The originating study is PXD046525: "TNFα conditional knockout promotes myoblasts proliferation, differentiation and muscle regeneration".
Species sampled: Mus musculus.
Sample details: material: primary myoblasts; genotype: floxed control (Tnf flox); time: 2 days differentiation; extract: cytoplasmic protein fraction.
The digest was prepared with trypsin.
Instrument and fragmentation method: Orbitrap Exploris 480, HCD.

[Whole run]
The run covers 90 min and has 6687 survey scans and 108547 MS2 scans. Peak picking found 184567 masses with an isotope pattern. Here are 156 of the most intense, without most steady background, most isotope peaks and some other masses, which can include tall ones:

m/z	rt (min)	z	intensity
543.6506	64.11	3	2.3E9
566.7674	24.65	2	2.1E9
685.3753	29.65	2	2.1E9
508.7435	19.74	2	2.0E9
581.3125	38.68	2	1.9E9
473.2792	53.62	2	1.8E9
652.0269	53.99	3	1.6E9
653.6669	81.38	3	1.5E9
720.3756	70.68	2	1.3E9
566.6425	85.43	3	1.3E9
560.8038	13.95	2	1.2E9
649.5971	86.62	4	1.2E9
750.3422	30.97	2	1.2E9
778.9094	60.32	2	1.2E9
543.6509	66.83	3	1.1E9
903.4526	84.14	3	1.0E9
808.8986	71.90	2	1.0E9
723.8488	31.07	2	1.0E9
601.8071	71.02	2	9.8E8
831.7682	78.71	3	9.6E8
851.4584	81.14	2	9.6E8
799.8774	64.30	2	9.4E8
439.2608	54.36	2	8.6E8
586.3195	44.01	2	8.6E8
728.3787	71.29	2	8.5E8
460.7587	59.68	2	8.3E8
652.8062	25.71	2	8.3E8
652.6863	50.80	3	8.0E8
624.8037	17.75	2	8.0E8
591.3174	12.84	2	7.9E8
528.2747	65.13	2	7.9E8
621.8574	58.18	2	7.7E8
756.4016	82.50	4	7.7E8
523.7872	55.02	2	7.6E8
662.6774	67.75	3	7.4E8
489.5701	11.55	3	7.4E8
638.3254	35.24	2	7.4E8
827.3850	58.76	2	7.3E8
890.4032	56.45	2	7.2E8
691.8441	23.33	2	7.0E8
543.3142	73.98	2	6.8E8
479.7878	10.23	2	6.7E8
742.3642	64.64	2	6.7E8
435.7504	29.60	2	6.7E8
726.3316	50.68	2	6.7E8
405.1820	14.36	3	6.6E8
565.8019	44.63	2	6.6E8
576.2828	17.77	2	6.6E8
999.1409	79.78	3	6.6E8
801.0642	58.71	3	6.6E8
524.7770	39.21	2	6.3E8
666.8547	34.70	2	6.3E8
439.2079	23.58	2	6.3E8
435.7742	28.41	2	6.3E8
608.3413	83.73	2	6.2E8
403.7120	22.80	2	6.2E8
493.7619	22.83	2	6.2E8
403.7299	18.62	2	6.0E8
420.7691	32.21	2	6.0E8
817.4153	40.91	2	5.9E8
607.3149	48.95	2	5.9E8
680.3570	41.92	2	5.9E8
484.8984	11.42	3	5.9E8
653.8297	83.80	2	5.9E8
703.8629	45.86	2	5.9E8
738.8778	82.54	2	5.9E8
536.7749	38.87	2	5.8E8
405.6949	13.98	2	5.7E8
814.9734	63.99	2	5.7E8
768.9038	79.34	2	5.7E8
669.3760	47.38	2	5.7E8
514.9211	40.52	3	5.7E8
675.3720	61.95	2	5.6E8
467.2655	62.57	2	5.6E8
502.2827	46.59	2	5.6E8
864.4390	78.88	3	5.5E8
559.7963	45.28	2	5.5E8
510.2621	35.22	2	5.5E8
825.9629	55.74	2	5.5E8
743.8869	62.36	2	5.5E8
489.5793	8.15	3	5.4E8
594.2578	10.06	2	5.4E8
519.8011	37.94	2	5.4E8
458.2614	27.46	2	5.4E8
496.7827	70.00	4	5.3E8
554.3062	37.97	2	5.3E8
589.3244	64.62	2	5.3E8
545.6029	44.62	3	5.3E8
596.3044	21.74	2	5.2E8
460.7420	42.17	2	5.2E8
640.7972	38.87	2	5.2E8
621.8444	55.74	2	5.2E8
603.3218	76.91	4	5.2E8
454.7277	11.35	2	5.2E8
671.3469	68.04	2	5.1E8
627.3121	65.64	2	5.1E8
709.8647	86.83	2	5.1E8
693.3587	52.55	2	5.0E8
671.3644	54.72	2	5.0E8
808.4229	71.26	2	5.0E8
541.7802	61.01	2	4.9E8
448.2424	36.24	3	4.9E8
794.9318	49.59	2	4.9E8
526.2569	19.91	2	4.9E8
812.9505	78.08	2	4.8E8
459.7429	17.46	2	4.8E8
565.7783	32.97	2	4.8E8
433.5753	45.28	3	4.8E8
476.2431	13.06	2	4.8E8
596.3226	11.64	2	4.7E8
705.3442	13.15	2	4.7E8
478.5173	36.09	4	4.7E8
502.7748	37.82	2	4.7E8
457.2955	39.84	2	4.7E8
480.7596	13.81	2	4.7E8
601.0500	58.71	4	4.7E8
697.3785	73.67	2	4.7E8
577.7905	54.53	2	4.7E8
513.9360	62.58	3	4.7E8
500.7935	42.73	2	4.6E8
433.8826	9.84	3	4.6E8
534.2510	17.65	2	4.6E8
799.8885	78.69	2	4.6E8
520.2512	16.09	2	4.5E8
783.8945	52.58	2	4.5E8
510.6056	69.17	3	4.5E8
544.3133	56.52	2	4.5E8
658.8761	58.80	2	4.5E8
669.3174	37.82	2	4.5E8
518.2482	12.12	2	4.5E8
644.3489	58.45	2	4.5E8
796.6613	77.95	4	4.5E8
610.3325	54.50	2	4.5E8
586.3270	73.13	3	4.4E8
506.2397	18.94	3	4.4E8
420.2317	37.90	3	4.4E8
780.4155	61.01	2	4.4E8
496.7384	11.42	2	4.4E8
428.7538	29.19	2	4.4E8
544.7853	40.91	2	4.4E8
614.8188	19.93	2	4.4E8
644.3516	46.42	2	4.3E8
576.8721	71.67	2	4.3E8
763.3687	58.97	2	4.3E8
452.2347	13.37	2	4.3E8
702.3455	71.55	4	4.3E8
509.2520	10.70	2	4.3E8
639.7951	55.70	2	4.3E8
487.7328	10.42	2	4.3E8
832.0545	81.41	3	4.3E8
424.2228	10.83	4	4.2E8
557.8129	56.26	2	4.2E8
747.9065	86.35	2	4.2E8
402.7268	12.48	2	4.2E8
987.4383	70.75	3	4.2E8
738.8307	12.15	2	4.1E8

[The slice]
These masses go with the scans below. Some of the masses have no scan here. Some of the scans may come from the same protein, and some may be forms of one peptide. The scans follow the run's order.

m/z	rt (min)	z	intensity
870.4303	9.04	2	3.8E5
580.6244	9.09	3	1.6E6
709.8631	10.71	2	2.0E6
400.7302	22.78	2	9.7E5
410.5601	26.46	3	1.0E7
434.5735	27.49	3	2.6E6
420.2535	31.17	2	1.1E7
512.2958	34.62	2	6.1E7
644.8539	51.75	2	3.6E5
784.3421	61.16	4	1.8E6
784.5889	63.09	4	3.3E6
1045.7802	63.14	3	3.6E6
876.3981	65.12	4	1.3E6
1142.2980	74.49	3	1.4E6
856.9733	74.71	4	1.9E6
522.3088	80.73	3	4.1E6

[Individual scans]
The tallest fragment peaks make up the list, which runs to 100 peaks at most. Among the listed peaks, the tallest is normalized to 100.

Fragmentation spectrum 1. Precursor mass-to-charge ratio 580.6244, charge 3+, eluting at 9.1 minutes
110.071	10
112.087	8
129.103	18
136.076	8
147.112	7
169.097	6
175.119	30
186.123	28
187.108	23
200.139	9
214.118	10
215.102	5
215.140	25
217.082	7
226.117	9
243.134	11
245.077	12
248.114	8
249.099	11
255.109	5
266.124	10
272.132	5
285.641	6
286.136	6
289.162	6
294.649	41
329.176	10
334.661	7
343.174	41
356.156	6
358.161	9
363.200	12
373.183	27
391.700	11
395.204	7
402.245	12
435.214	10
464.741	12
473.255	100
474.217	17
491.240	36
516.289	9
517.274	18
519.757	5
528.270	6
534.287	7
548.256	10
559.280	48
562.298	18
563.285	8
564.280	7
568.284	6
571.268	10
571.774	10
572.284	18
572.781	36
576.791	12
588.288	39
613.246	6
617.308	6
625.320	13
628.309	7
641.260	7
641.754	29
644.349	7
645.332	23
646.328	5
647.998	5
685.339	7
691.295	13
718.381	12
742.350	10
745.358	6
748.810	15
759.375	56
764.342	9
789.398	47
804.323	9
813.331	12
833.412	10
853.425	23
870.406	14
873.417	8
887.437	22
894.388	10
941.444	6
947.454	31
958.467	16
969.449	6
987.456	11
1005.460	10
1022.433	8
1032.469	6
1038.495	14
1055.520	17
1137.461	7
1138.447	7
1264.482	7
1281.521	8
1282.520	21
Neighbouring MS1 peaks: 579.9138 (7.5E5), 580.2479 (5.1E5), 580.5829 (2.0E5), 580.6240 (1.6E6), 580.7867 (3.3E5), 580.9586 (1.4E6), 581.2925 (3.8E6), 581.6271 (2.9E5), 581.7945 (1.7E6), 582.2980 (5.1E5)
Peak annotations: 110.071 is immonium H | 112.087 is immonium R-NH3 | 175.119 is y1 | 248.114 is b2-H2O | 249.099 is b2-NH3 | 266.124 is b2 | 285.641 is b5-H2O 2+ | 286.136 is b5-NH3 2+ | 294.649 is b5 2+ | 334.661 is b6-NH3 2+ | 343.174 is b6 2+ | 363.200 is int. PPPA | 391.700 is b7 2+ | 402.245 is y3 | 474.217 is b4-NH3 | 491.240 is b4 | 517.274 is y4 | 519.757 is y9-NH3 2+ | 528.270 is y9 2+ | 568.284 is y10-NH3 2+ | 571.268 is b5-NH3 | 576.791 is y10 2+ | 588.288 is b5 | 625.320 is y11 2+ | 628.309 is y5-NH3 | 645.332 is y5 | 685.339 is b6 | 742.350 is y6-NH3 | 759.375 is y6 | 853.425 is b8 | 870.406 is y7-NH3 | 887.437 is y7 | 941.444 is y8-NH3 | 958.467 is y8 | 1038.495 is y9-NH3 | 1055.520 is y9
Proposed peptides:
1) QHPQPPPAQNQN[Deamidated]QVR (95%)

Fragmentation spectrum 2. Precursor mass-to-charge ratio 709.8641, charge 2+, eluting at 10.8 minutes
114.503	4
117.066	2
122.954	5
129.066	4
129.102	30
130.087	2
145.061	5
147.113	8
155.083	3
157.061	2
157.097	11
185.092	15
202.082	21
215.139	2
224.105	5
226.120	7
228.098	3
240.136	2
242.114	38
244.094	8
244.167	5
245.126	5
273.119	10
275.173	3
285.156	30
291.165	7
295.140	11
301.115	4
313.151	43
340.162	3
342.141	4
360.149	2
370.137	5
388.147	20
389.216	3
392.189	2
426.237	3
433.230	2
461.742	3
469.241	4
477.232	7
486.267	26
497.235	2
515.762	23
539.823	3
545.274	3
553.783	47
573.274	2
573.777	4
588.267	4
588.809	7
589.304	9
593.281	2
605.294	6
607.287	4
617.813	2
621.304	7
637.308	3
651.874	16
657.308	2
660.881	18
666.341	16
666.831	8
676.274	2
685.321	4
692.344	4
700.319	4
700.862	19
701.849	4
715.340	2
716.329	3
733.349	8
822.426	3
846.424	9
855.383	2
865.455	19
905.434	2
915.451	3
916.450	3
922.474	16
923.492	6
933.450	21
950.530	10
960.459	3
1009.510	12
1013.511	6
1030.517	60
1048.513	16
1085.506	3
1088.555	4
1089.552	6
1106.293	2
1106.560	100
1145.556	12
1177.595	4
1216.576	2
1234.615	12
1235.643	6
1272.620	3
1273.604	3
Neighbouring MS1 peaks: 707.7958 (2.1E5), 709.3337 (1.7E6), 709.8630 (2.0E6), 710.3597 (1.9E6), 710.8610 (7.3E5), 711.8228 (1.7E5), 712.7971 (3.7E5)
Peak annotations: 117.066 is int. SG-CO | 129.066 is int. GA | 129.102 is y1-H2O | 130.087 is y1-NH3 | 145.061 is int. SG | 147.113 is y1 | 155.083 is int. PG | 157.097 is a2 | 185.092 is b2 | 224.105 is b3-H2O | 226.120 is int. PQ | 242.114 is b3 | 275.173 is y2 | 285.156 is a4 | 295.140 is b4-H2O | 313.151 is b4 | 340.162 is int. QPN | 389.216 is y3 | 392.189 is b5-H2O | 433.230 is y8 2+ | 461.742 is y9 2+ | 469.241 is y4-NH3 | 486.267 is y4 | 497.235 is b6 | 545.274 is y11-NH3 2+ | 553.783 is y11 2+ | 589.304 is y12 2+ | 617.813 is y13 2+ | 666.341 is y14 2+ | 865.455 is y8 | 922.474 is y9 | 933.450 is b11 | 1009.510 is y10 | 1088.555 is y11-H2O | 1106.560 is y11 | 1177.595 is y12 | 1234.615 is y13
Proposed peptides:
1) SPGAPSGPGPQPNQK (90%)

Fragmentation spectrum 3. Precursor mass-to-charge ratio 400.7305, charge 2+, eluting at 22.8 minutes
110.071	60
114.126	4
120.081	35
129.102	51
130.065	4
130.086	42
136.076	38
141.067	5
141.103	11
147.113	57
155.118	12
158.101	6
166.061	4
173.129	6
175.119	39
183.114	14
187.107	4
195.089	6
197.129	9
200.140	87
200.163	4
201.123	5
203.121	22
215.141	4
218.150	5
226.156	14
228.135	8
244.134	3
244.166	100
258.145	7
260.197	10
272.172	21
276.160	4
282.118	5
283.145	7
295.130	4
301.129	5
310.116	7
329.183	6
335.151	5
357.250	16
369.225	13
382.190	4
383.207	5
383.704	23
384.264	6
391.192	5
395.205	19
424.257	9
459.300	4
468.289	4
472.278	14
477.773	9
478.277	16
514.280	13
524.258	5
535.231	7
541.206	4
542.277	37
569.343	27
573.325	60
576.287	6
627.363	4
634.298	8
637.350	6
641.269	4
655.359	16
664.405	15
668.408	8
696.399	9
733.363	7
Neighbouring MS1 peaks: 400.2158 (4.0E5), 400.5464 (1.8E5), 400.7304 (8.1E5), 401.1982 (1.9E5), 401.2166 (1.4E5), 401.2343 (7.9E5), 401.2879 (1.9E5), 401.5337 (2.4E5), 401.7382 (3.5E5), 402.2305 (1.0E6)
Peak annotations: 129.102 is y1-H2O | 130.086 is y1-NH3 | 147.113 is y1 | 200.140 is a2 | 226.156 is y2-H2O | 228.135 is b2 | 244.166 is y2 | 329.183 is b3 | 357.250 is y3 | 472.278 is y4 | 573.325 is y5
Proposed peptides:
1) NITDIPK (95%)

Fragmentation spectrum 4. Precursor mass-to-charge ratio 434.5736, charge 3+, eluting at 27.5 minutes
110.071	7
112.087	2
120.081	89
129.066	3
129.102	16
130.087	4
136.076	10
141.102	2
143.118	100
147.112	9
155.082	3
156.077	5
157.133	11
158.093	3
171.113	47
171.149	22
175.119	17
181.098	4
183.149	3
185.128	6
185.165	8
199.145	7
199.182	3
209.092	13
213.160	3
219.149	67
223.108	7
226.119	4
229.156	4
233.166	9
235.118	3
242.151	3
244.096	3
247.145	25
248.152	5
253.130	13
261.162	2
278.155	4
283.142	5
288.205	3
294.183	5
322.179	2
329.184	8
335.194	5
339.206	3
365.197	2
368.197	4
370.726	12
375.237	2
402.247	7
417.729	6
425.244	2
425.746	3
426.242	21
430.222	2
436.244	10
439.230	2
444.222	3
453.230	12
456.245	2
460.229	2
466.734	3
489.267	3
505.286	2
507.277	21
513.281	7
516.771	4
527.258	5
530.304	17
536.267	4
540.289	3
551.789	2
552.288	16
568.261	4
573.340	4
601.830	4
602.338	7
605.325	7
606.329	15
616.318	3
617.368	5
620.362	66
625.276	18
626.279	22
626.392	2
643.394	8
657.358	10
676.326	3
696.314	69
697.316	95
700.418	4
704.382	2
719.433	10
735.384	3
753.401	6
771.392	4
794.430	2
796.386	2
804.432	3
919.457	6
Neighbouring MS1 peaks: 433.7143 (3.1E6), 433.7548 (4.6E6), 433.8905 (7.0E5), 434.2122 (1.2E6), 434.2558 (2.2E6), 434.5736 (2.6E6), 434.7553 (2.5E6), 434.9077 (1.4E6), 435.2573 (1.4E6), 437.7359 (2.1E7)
Peak annotations: 110.071 is immonium H | 120.081 is immonium F | 129.102 is y1-H2O | 130.087 is y1-NH3 | 147.112 is y1 | 171.149 is a2 | 199.145 is b2 | 278.155 is y2 | 370.726 is b7 2+ | 460.229 is y7 2+ | 516.771 is y8 2+ | 552.288 is y9 2+ | 601.830 is y10 2+ | 626.392 is b6 | 676.326 is y5 | 804.432 is y6 | 919.457 is y7
Proposed peptides:
1) VVALDKNFHMK (99%)
Likely interfering peptide: FVIATSTK (2+, m/z 433.75): 247.145 is b2 | 335.194 is y3 | 436.244 is y4 | 507.277 is y5 | 620.362 is y6 | 719.433 is y7

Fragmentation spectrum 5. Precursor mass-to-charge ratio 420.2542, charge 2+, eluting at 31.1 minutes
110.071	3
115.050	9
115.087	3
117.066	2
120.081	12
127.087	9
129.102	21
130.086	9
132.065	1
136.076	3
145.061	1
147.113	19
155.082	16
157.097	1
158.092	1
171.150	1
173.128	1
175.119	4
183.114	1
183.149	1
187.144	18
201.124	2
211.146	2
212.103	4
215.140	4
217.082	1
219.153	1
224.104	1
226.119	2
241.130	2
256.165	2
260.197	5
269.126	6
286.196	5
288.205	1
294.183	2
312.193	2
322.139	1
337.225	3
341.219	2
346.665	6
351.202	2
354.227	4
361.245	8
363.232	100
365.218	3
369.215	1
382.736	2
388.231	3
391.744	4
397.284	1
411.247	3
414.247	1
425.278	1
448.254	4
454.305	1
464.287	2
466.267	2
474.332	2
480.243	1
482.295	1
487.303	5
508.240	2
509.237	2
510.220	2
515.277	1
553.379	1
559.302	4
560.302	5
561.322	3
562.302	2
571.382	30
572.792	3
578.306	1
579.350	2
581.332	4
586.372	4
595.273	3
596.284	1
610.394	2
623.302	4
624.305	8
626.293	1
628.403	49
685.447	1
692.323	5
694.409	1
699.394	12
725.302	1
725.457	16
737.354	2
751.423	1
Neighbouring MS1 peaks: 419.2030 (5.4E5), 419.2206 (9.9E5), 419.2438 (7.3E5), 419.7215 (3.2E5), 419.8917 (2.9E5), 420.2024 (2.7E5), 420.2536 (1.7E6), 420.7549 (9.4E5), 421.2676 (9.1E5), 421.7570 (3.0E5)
Peak annotations: 115.050 is b2 | 127.087 is int. GP-CO | 129.102 is y1-H2O | 130.086 is y1-NH3 | 147.113 is y1 | 155.082 is int. GP | 183.149 is int. PL-CO | 187.144 is int. LT-CO | 211.146 is int. PL | 212.103 is b3 | 215.140 is int. LT | 241.130 is a4 | 260.197 is y2 | 269.126 is b4 | 286.196 is y5 2+ | 294.183 is int. PLT-H2O | 312.193 is int. PLT | 354.227 is y7-H2O 2+ | 361.245 is y3 | 363.232 is y7 2+ | 365.218 is int. PGPL | 369.215 is int. GPLT | 382.736 is y8-H2O 2+ | 391.744 is y8 2+ | 411.247 is parent-H2O 2+ | 425.278 is int. PLTL | 466.267 is int. PGPLT | 474.332 is y4 | 562.302 is b7-H2O | 571.382 is y5 | 579.350 is int. PGPLTL | 610.394 is y6-H2O | 628.403 is y6 | 725.457 is y7
Proposed peptides:
1) GGPGPLTLK (99%)

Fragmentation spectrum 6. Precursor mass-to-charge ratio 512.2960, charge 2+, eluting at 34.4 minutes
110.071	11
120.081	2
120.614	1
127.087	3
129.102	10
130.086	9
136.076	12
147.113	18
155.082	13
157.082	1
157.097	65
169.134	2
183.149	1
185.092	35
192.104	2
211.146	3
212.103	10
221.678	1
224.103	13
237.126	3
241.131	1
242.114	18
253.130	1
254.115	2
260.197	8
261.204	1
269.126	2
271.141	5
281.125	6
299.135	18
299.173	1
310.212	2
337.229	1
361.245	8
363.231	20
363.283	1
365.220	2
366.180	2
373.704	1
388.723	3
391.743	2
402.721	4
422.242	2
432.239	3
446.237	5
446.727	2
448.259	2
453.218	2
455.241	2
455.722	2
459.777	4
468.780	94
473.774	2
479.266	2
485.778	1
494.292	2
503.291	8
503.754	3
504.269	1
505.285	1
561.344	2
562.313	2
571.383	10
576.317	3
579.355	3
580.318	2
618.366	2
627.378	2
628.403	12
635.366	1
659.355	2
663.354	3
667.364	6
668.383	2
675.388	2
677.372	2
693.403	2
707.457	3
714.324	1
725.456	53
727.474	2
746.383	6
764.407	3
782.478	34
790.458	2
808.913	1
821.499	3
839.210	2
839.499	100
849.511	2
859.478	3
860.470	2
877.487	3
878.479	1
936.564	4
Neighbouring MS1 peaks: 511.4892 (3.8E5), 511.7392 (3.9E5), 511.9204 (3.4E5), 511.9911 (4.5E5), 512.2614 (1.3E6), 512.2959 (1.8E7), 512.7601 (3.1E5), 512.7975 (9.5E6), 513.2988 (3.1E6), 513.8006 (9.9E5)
Against scan 5, the neutral mass is about 184.08 Da heavier. The peaks in common include that scan's y1, y2, y3, y5, y6, y7, y7 2+ and y8 2+. Moved by the same mass: scan 5's b2 to 299.135 (b4 here).
Peak annotations: 127.087 is int. PG-CO | 129.102 is y1-H2O | 130.086 is y1-NH3 | 147.113 is y1 | 155.082 is int. PG | 157.097 is a2 | 183.149 is int. PL-CO | 185.092 is b2 | 211.146 is int. PL | 212.103 is int. PGG | 224.103 is b3-H2O | 242.114 is b3 | 260.197 is y2 | 269.126 is int. GGPG | 271.141 is a4 | 281.125 is b4-H2O | 299.135 is b4 | 361.245 is y3 | 363.231 is y7 2+ | 365.220 is int. PGPL | 366.180 is int. PGGPG | 391.743 is y8 2+ | 459.777 is y10-H2O 2+ | 468.780 is y10 2+ | 503.291 is parent-H2O 2+ | 571.383 is y5 | 579.355 is int. PGPLTL | 628.403 is y6 | 725.456 is y7 | 746.383 is b9-H2O | 782.478 is y8 | 839.499 is y9 | 877.487 is b10
Proposed peptides:
1) SPGGPGPLTLK (99%)

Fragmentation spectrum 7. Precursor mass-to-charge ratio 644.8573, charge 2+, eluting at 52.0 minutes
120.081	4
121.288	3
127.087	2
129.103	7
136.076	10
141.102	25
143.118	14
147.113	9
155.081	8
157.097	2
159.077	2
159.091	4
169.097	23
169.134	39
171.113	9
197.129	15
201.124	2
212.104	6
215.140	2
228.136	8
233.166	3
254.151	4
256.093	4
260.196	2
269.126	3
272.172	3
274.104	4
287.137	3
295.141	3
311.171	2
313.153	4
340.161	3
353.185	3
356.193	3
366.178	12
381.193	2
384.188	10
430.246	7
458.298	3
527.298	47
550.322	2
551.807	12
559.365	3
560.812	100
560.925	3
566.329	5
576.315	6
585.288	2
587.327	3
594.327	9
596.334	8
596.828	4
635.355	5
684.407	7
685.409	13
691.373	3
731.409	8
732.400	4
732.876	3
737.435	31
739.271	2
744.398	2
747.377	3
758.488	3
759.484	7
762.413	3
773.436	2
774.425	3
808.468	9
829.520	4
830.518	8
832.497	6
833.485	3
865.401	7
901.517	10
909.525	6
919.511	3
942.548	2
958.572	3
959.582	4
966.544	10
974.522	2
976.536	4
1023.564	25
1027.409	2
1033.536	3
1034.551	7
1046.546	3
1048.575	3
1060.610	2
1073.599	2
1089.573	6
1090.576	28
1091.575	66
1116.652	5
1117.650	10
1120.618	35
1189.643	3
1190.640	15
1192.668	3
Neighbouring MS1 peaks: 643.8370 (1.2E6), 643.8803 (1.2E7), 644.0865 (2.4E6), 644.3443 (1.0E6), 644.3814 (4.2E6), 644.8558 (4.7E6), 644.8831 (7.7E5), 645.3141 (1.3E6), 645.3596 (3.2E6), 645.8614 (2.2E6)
Peak annotations: 127.087 is int. PG-CO | 129.103 is y1-H2O | 141.102 is a2 | 147.113 is y1 | 155.081 is int. PG | 159.077 is int. GT | 159.091 is immonium W | 169.097 is b2 | 212.104 is int. PGG | 287.137 is int. GGTA | 313.153 is int. PGGT | 381.193 is int. PPW | 384.188 is int. PGGTA | 430.246 is y3 | 527.298 is y4 | 551.807 is y11-H2O 2+ | 560.812 is y11 2+ | 587.327 is y12-H2O 2+ | 596.334 is y12 2+ | 737.435 is y6 | 744.398 is b9-H2O | 762.413 is b9 | 808.468 is y7 | 909.525 is y8 | 966.544 is y9 | 1023.564 is y10 | 1120.618 is y11
Proposed peptides:
1) PAPGGTAPLPPWK (99%)

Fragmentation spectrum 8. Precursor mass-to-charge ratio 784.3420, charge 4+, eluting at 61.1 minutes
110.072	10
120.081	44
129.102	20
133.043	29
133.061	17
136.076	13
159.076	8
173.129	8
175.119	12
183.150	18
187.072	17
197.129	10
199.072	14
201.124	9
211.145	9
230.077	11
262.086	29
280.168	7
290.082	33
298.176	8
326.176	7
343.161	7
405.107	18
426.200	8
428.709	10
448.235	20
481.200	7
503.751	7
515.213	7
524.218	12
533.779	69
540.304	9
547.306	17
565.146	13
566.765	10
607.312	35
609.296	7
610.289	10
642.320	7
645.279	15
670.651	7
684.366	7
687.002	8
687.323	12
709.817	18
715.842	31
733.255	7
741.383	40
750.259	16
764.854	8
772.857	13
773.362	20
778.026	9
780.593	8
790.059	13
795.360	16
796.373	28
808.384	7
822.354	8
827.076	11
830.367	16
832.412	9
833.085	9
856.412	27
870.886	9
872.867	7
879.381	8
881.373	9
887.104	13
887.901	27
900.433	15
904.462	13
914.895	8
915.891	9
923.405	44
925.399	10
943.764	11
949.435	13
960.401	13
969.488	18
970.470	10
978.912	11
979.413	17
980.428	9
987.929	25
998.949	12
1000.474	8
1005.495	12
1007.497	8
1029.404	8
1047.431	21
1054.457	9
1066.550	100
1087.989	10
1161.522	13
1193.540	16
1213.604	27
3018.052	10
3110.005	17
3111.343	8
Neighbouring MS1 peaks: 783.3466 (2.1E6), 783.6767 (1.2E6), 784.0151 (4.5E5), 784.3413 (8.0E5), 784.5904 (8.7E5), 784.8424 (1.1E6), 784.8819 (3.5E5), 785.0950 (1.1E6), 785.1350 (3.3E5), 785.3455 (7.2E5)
Peak annotations: 110.072 is immonium H | 120.081 is immonium F | 133.043 is a1 | 159.076 is int. AD-CO | 173.129 is int. LS-CO | 175.119 is y1 | 183.150 is int. PL-CO | 187.072 is int. AD | 201.124 is int. LS | 211.145 is int. PL | 230.077 is int. DN | 262.086 is a2 | 280.168 is int. PLS-H2O | 290.082 is b2 | 298.176 is int. PLS | 405.107 is b3 | 428.709 is y7 2+ | 448.235 is y3 | 515.213 is b9-H2O 2+ | 524.218 is b9 2+ | 533.779 is y9 2+ | 540.304 is int. PLSIE | 547.306 is y4 | 565.146 is b4 | 607.312 is y10 2+ | 645.279 is b11 2+ | 684.366 is y5 | 687.323 is y11 2+ | 715.842 is y12 2+ | 741.383 is y6 | 750.259 is b6 | 772.857 is y13 2+ | 773.362 is y13 2+ isotope | 830.367 is y14 2+ | 856.412 is y7 | 879.381 is y15-NH3 2+ | 881.373 is b16 2+ | 887.901 is y15 2+ | 914.895 is y16-NH3 2+ | 923.405 is y16 2+ | 960.401 is b8 | 969.488 is y8 | 978.912 is y17-H2O 2+ | 979.413 is y17-NH3 2+ | 987.929 is y17 2+ | 1029.404 is b9-H2O | 1047.431 is b9 | 1066.550 is y9 | 1087.989 is y19 2+ | 1213.604 is y10
Proposed peptides:
1) C[Carbamidomethyl]EDC[Carbamidomethyl]GKPLSIEADDNGC[Carbamidomethyl]FPLDGHVLC[Carbamidomethyl]R (99%)

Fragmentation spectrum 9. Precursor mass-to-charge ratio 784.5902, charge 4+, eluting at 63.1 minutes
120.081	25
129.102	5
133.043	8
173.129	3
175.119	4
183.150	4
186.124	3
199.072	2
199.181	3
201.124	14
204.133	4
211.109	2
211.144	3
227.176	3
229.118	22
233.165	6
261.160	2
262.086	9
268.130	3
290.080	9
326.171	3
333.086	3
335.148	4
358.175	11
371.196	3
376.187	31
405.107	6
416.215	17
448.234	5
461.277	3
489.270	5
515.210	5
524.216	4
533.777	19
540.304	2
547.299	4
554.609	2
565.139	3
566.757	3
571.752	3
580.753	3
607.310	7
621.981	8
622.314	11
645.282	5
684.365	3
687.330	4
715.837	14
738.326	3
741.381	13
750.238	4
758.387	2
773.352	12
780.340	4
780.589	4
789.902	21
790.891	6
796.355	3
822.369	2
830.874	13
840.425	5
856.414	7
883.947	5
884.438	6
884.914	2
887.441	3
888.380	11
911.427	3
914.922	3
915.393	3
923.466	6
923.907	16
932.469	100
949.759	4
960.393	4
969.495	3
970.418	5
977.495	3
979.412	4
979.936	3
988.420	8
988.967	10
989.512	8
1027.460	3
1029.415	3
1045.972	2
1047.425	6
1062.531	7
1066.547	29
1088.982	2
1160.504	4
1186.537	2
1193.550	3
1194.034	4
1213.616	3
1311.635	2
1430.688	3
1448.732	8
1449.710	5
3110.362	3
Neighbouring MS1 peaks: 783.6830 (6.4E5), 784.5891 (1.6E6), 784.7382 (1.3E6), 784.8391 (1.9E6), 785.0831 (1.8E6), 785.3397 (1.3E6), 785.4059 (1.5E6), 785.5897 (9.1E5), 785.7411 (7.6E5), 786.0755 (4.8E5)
Compared with scan 8, this peptide measures about 0.99 Da heavier. Shared peaks include that scan's y7, y8, y9, y9 2+, y10, y10 2+, y11 2+ and y12 2+. Moved by the same mass, divided by the ion's charge: scan 8's y13 2+ to 773.352, y14 2+ to 830.874, y15 2+ to 888.380, y16 2+ to 923.907, y17 2+ to 988.420.
Peak annotations: 120.081 is immonium F | 133.043 is a1 | 173.129 is int. LS-CO | 175.119 is y1 | 183.150 is int. PL-CO | 186.124 is int. GK | 201.124 is int. LS | 211.144 is int. PL | 229.118 is int. LD | 262.086 is a2 | 290.080 is b2 | 326.171 is int. PLD | 333.086 is int. DC[Carbamidomethyl]G | 335.148 is y2 | 371.196 is y6 2+ | 405.107 is b3 | 448.234 is y3 | 515.210 is b9-H2O 2+ | 524.216 is b9 2+ | 533.777 is y9 2+ | 540.304 is int. PLSIE | 547.299 is y4 | 565.139 is b4 | 571.752 is b10-H2O 2+ | 580.753 is b10 2+ | 607.310 is y10 2+ | 645.282 is b11 2+ | 684.365 is y5 | 687.330 is y11 2+ | 715.837 is y12 2+ | 741.381 is y6 | 773.352 is y13 2+ | 780.340 is parent-NH3 4+ | 780.589 is parent-NH3 4+ isotope | 830.874 is y14 2+ | 856.414 is y7 | 888.380 is y15 2+ | 915.393 is y16-NH3 2+ | 923.907 is y16 2+ | 960.393 is b8 | 969.495 is y8 | 979.412 is y17-H2O 2+ | 988.420 is y17 2+ | 1029.415 is b9-H2O | 1047.425 is b9 | 1066.547 is y9 | 1160.504 is b10 | 1193.550 is y21 2+ | 1213.616 is y10
Proposed peptides:
1) C[Carbamidomethyl]EDC[Carbamidomethyl]GKPLSIEADDN[Deamidated]GC[Carbamidomethyl]FPLDGHVLC[Carbamidomethyl]R (99%)

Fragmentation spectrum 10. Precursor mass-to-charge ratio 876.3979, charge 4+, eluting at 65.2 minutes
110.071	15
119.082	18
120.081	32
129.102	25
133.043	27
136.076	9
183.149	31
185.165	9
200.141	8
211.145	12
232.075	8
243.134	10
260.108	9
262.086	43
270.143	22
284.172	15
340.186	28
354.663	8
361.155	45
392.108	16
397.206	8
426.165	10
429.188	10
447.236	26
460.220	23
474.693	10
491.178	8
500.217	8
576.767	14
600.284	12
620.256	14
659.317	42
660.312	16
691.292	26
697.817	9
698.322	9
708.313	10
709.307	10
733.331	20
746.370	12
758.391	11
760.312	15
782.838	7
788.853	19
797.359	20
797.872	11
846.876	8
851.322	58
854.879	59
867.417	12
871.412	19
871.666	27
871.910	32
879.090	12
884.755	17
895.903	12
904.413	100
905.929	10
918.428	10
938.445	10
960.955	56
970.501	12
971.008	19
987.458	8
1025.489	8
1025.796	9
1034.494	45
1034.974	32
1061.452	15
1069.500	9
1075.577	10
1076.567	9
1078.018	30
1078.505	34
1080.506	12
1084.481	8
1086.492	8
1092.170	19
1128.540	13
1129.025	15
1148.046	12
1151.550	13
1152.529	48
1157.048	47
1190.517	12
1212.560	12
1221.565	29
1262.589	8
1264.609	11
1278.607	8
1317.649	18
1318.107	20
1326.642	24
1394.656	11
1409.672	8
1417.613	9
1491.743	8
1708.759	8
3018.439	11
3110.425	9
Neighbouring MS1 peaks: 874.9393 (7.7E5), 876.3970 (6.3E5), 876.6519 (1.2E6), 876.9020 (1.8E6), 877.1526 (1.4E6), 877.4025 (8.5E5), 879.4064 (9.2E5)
Peak annotations: 110.071 is immonium H | 120.081 is immonium F | 129.102 is y1-H2O | 133.043 is immonium C(cam) | 136.076 is immonium Y | 183.149 is int. PL-CO | 211.145 is int. PL | 232.075 is int. C[Carbamidomethyl]A | 243.134 is int. LE | 260.108 is int. C[Carbamidomethyl]V | 262.086 is b2 | 284.172 is y2 | 340.186 is int. PLE | 361.155 is b3 | 392.108 is int. C[Carbamidomethyl]AC[Carbamidomethyl] | 397.206 is int. PLEG | 447.236 is y3 | 460.220 is b4 | 491.178 is int. VC[Carbamidomethyl]AC[Carbamidomethyl] | 500.217 is int. C[Carbamidomethyl]PLE | 576.767 is y9 2+ | 620.256 is b5 | 659.317 is y5 | 691.292 is b6 | 697.817 is y11 2+ | 698.322 is y11 2+ isotope | 733.331 is y12 2+ | 758.391 is y6 | 788.853 is y13-NH3 2+ | 797.359 is y13 2+ | 851.322 is b7 | 854.879 is y14 2+ | 884.755 is y23 3+ | 895.903 is y15-NH3 2+ | 904.413 is y15 2+ | 918.428 is y7 | 960.955 is y16 2+ | 1025.489 is y17-H2O 2+ | 1034.494 is y17 2+ | 1061.452 is b9 | 1069.500 is y18-NH3 2+ | 1078.018 is y18 2+ | 1128.540 is y19 2+ | 1148.046 is y20-H2O 2+ | 1152.529 is y9 | 1157.048 is y20 2+ | 1190.517 is b10 | 1212.560 is y21-H2O 2+ | 1221.565 is y21 2+ | 1262.589 is y10-H2O | 1318.107 is y23-NH3 2+ | 1326.642 is y23 2+ | 1417.613 is b13-H2O | 1708.759 is y14
Proposed peptides:
1) TC[Carbamidomethyl]VVC[Carbamidomethyl]AC[Carbamidomethyl]PLEGTSFIVDQANQPHC[Carbamidomethyl]VPDYHK (99%)

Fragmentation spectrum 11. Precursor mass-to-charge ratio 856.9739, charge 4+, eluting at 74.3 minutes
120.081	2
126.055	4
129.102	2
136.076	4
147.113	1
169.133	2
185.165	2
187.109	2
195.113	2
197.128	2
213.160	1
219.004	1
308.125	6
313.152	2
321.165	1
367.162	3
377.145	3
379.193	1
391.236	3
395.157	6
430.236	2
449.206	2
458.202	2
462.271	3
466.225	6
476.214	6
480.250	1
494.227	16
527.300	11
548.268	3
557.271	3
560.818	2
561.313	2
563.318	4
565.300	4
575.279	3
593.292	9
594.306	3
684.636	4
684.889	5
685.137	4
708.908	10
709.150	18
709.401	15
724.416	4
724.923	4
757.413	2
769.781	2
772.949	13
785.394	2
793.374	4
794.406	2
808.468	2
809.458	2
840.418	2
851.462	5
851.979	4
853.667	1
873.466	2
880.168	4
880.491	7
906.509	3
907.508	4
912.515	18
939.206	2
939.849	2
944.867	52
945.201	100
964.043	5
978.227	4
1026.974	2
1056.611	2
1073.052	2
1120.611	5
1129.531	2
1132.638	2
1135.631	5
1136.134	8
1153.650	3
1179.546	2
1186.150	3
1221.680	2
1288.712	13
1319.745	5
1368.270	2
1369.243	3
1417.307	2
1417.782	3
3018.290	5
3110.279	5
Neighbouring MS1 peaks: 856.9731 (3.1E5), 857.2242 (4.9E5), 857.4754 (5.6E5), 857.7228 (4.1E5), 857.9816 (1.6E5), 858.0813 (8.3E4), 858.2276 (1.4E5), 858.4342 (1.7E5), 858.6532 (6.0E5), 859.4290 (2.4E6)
Relative to scan 7, the neutral mass is about 2136.17 Da heavier. The peaks in common include scan 7's y1, y4, y7, y11 and y11 2+.
Peak annotations: 120.081 is immonium F | 129.102 is y1-H2O | 136.076 is immonium Y | 147.113 is y1 | 187.109 is b2 | 308.125 is int. SGY | 313.152 is b4-H2O | 391.236 is int. VPPP | 395.157 is int. SSGY | 462.271 is int. PPPVA | 476.214 is b5-H2O | 494.227 is b5 | 527.300 is y4 | 560.818 is y11 2+ | 563.318 is int. PPPVAT | 565.300 is a6 | 575.279 is b6-H2O | 593.292 is b6 | 708.908 is y14 2+ | 808.468 is y7 | 851.462 is y17 2+ | 880.168 is y26 3+ | 906.509 is y18-H2O 2+ | 912.515 is y27 3+ | 944.867 is y28 3+ | 945.201 is y28 3+ isotope | 964.043 is y19 2+ | 1120.611 is y11 | 1135.631 is y22 2+ | 1136.134 is y22 2+ isotope | 1186.150 is y23 2+ | 1221.680 is y24 2+ | 1288.712 is y13 | 1319.745 is y26 2+ | 1368.270 is y27 2+
Proposed peptides:
1) VSSGYVPPPVATPFVPKPSTKPAPGGTAPLPPWK (90%)

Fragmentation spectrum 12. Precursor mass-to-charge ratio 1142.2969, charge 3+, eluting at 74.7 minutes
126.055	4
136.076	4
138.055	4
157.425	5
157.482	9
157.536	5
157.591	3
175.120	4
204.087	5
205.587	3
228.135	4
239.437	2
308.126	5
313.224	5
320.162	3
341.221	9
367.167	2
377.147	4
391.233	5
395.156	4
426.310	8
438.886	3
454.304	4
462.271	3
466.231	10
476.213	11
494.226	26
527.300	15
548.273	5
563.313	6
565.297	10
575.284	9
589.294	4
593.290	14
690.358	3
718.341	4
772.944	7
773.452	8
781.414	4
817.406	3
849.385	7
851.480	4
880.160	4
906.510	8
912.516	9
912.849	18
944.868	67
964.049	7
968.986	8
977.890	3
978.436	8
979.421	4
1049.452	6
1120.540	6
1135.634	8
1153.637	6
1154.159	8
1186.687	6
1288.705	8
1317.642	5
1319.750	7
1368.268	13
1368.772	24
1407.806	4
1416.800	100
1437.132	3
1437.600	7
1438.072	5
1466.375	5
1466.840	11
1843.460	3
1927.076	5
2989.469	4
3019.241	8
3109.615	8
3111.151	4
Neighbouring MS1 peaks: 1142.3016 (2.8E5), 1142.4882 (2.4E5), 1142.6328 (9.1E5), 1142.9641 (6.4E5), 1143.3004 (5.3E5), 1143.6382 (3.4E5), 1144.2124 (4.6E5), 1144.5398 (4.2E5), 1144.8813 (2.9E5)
Same neutral mass as scan 11, at another charge and at about the same time. The peaks in common include that scan's b6, y4, y13, y17 2+, y19 2+, y22 2+, y26 2+ and y27 2+.
Peak annotations: 136.076 is immonium Y | 308.126 is int. SGY | 320.162 is int. GYV | 391.233 is int. VPPP | 395.156 is int. SSGY | 462.271 is int. PPPVA | 466.231 is a5 | 476.213 is b5-H2O | 494.226 is b5 | 527.300 is y4 | 565.297 is a6 | 575.284 is b6-H2O | 593.290 is b6 | 690.358 is b7 | 851.480 is y17 2+ | 906.510 is y18-H2O 2+ | 964.049 is y19 2+ | 1135.634 is y22 2+ | 1288.705 is y13 | 1319.750 is y26 2+ | 1368.268 is y27 2+ | 1368.772 is y27 2+ isotope | 1407.806 is y28-H2O 2+ | 1416.800 is y14 | 1927.076 is y19
Proposed peptides:
1) VSSGYVPPPVATPFVPKPSTKPAPGGTAPLPPWK (90%)

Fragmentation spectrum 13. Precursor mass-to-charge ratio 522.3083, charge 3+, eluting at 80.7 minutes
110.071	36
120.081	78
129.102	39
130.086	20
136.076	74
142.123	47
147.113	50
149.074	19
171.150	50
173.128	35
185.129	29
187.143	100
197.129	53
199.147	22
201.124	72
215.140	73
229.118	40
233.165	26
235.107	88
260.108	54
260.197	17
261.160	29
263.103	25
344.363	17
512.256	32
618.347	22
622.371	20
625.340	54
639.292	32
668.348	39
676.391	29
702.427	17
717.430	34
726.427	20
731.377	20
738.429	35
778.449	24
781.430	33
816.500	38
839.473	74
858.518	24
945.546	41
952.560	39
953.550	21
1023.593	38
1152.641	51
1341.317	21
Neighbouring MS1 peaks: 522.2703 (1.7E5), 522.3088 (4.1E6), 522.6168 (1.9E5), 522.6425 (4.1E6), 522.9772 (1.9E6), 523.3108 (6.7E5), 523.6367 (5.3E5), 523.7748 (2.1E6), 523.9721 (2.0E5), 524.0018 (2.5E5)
Peak annotations: 110.071 is immonium H | 129.102 is y1-H2O | 130.086 is y1-NH3 | 147.113 is y1 | 187.143 is a2 | 197.129 is b2-H2O | 215.140 is b2 | 512.256 is y4 | 625.340 is y5 | 738.429 is y6 | 839.473 is y7 | 952.560 is y8 | 1023.593 is y9 | 1152.641 is y10
Proposed peptides:
1) ITVVEALTLLNNHK (99%)

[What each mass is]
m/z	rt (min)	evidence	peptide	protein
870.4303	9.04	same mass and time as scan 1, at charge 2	QHPQPPPAQNQN[Deamidated]QVR	Zyx
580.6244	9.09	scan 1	QHPQPPPAQNQN[Deamidated]QVR	Zyx
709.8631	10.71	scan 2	SPGAPSGPGPQPNQK	Zyx
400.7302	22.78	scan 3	NITDIPK	Ndufaf4
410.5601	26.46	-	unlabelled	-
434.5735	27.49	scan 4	VVALDKNFHMK	Zyx
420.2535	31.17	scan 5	GGPGPLTLK	Zyx
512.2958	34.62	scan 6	SPGGPGPLTLK	Zyx
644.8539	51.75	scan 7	PAPGGTAPLPPWK	Zyx
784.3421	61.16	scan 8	C[Carbamidomethyl]EDC[Carbamidomethyl]GKPLSIEADDNGC[Carbamidomethyl]FPLDGHVLC[Carbamidomethyl]R	Zyx
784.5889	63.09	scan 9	C[Carbamidomethyl]EDC[Carbamidomethyl]GKPLSIEADDN[Deamidated]GC[Carbamidomethyl]FPLDGHVLC[Carbamidomethyl]R	Zyx
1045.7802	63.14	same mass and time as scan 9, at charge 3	C[Carbamidomethyl]EDC[Carbamidomethyl]GKPLSIEADDN[Deamidated]GC[Carbamidomethyl]FPLDGHVLC[Carbamidomethyl]R	Zyx
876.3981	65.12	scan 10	TC[Carbamidomethyl]VVC[Carbamidomethyl]AC[Carbamidomethyl]PLEGTSFIVDQANQPHC[Carbamidomethyl]VPDYHK	Zyx
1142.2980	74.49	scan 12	VSSGYVPPPVATPFVPKPSTKPAPGGTAPLPPWK	Zyx
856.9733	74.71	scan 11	VSSGYVPPPVATPFVPKPSTKPAPGGTAPLPPWK	Zyx
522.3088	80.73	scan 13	ITVVEALTLLNNHK	Ndufaf4

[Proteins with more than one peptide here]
- Scans 1, 2, 4, 5, 6, 7, 8, 9, 10, 11 and 12: 9 peptides of Zyxin (Zyx, Q62523). These scans cover residues 169-202, 272-286, 321-346, 461-490, 515-525 and 529-555 of its 564 residues.
- Scans 3 and 13: 2 peptides of NADH dehydrogenase [ubiquinone] 1 alpha subcomplex assembly factor 4 (Ndufaf4, Q9D1H6). These scans cover residues 103-109 and 112-125 of its 173 residues.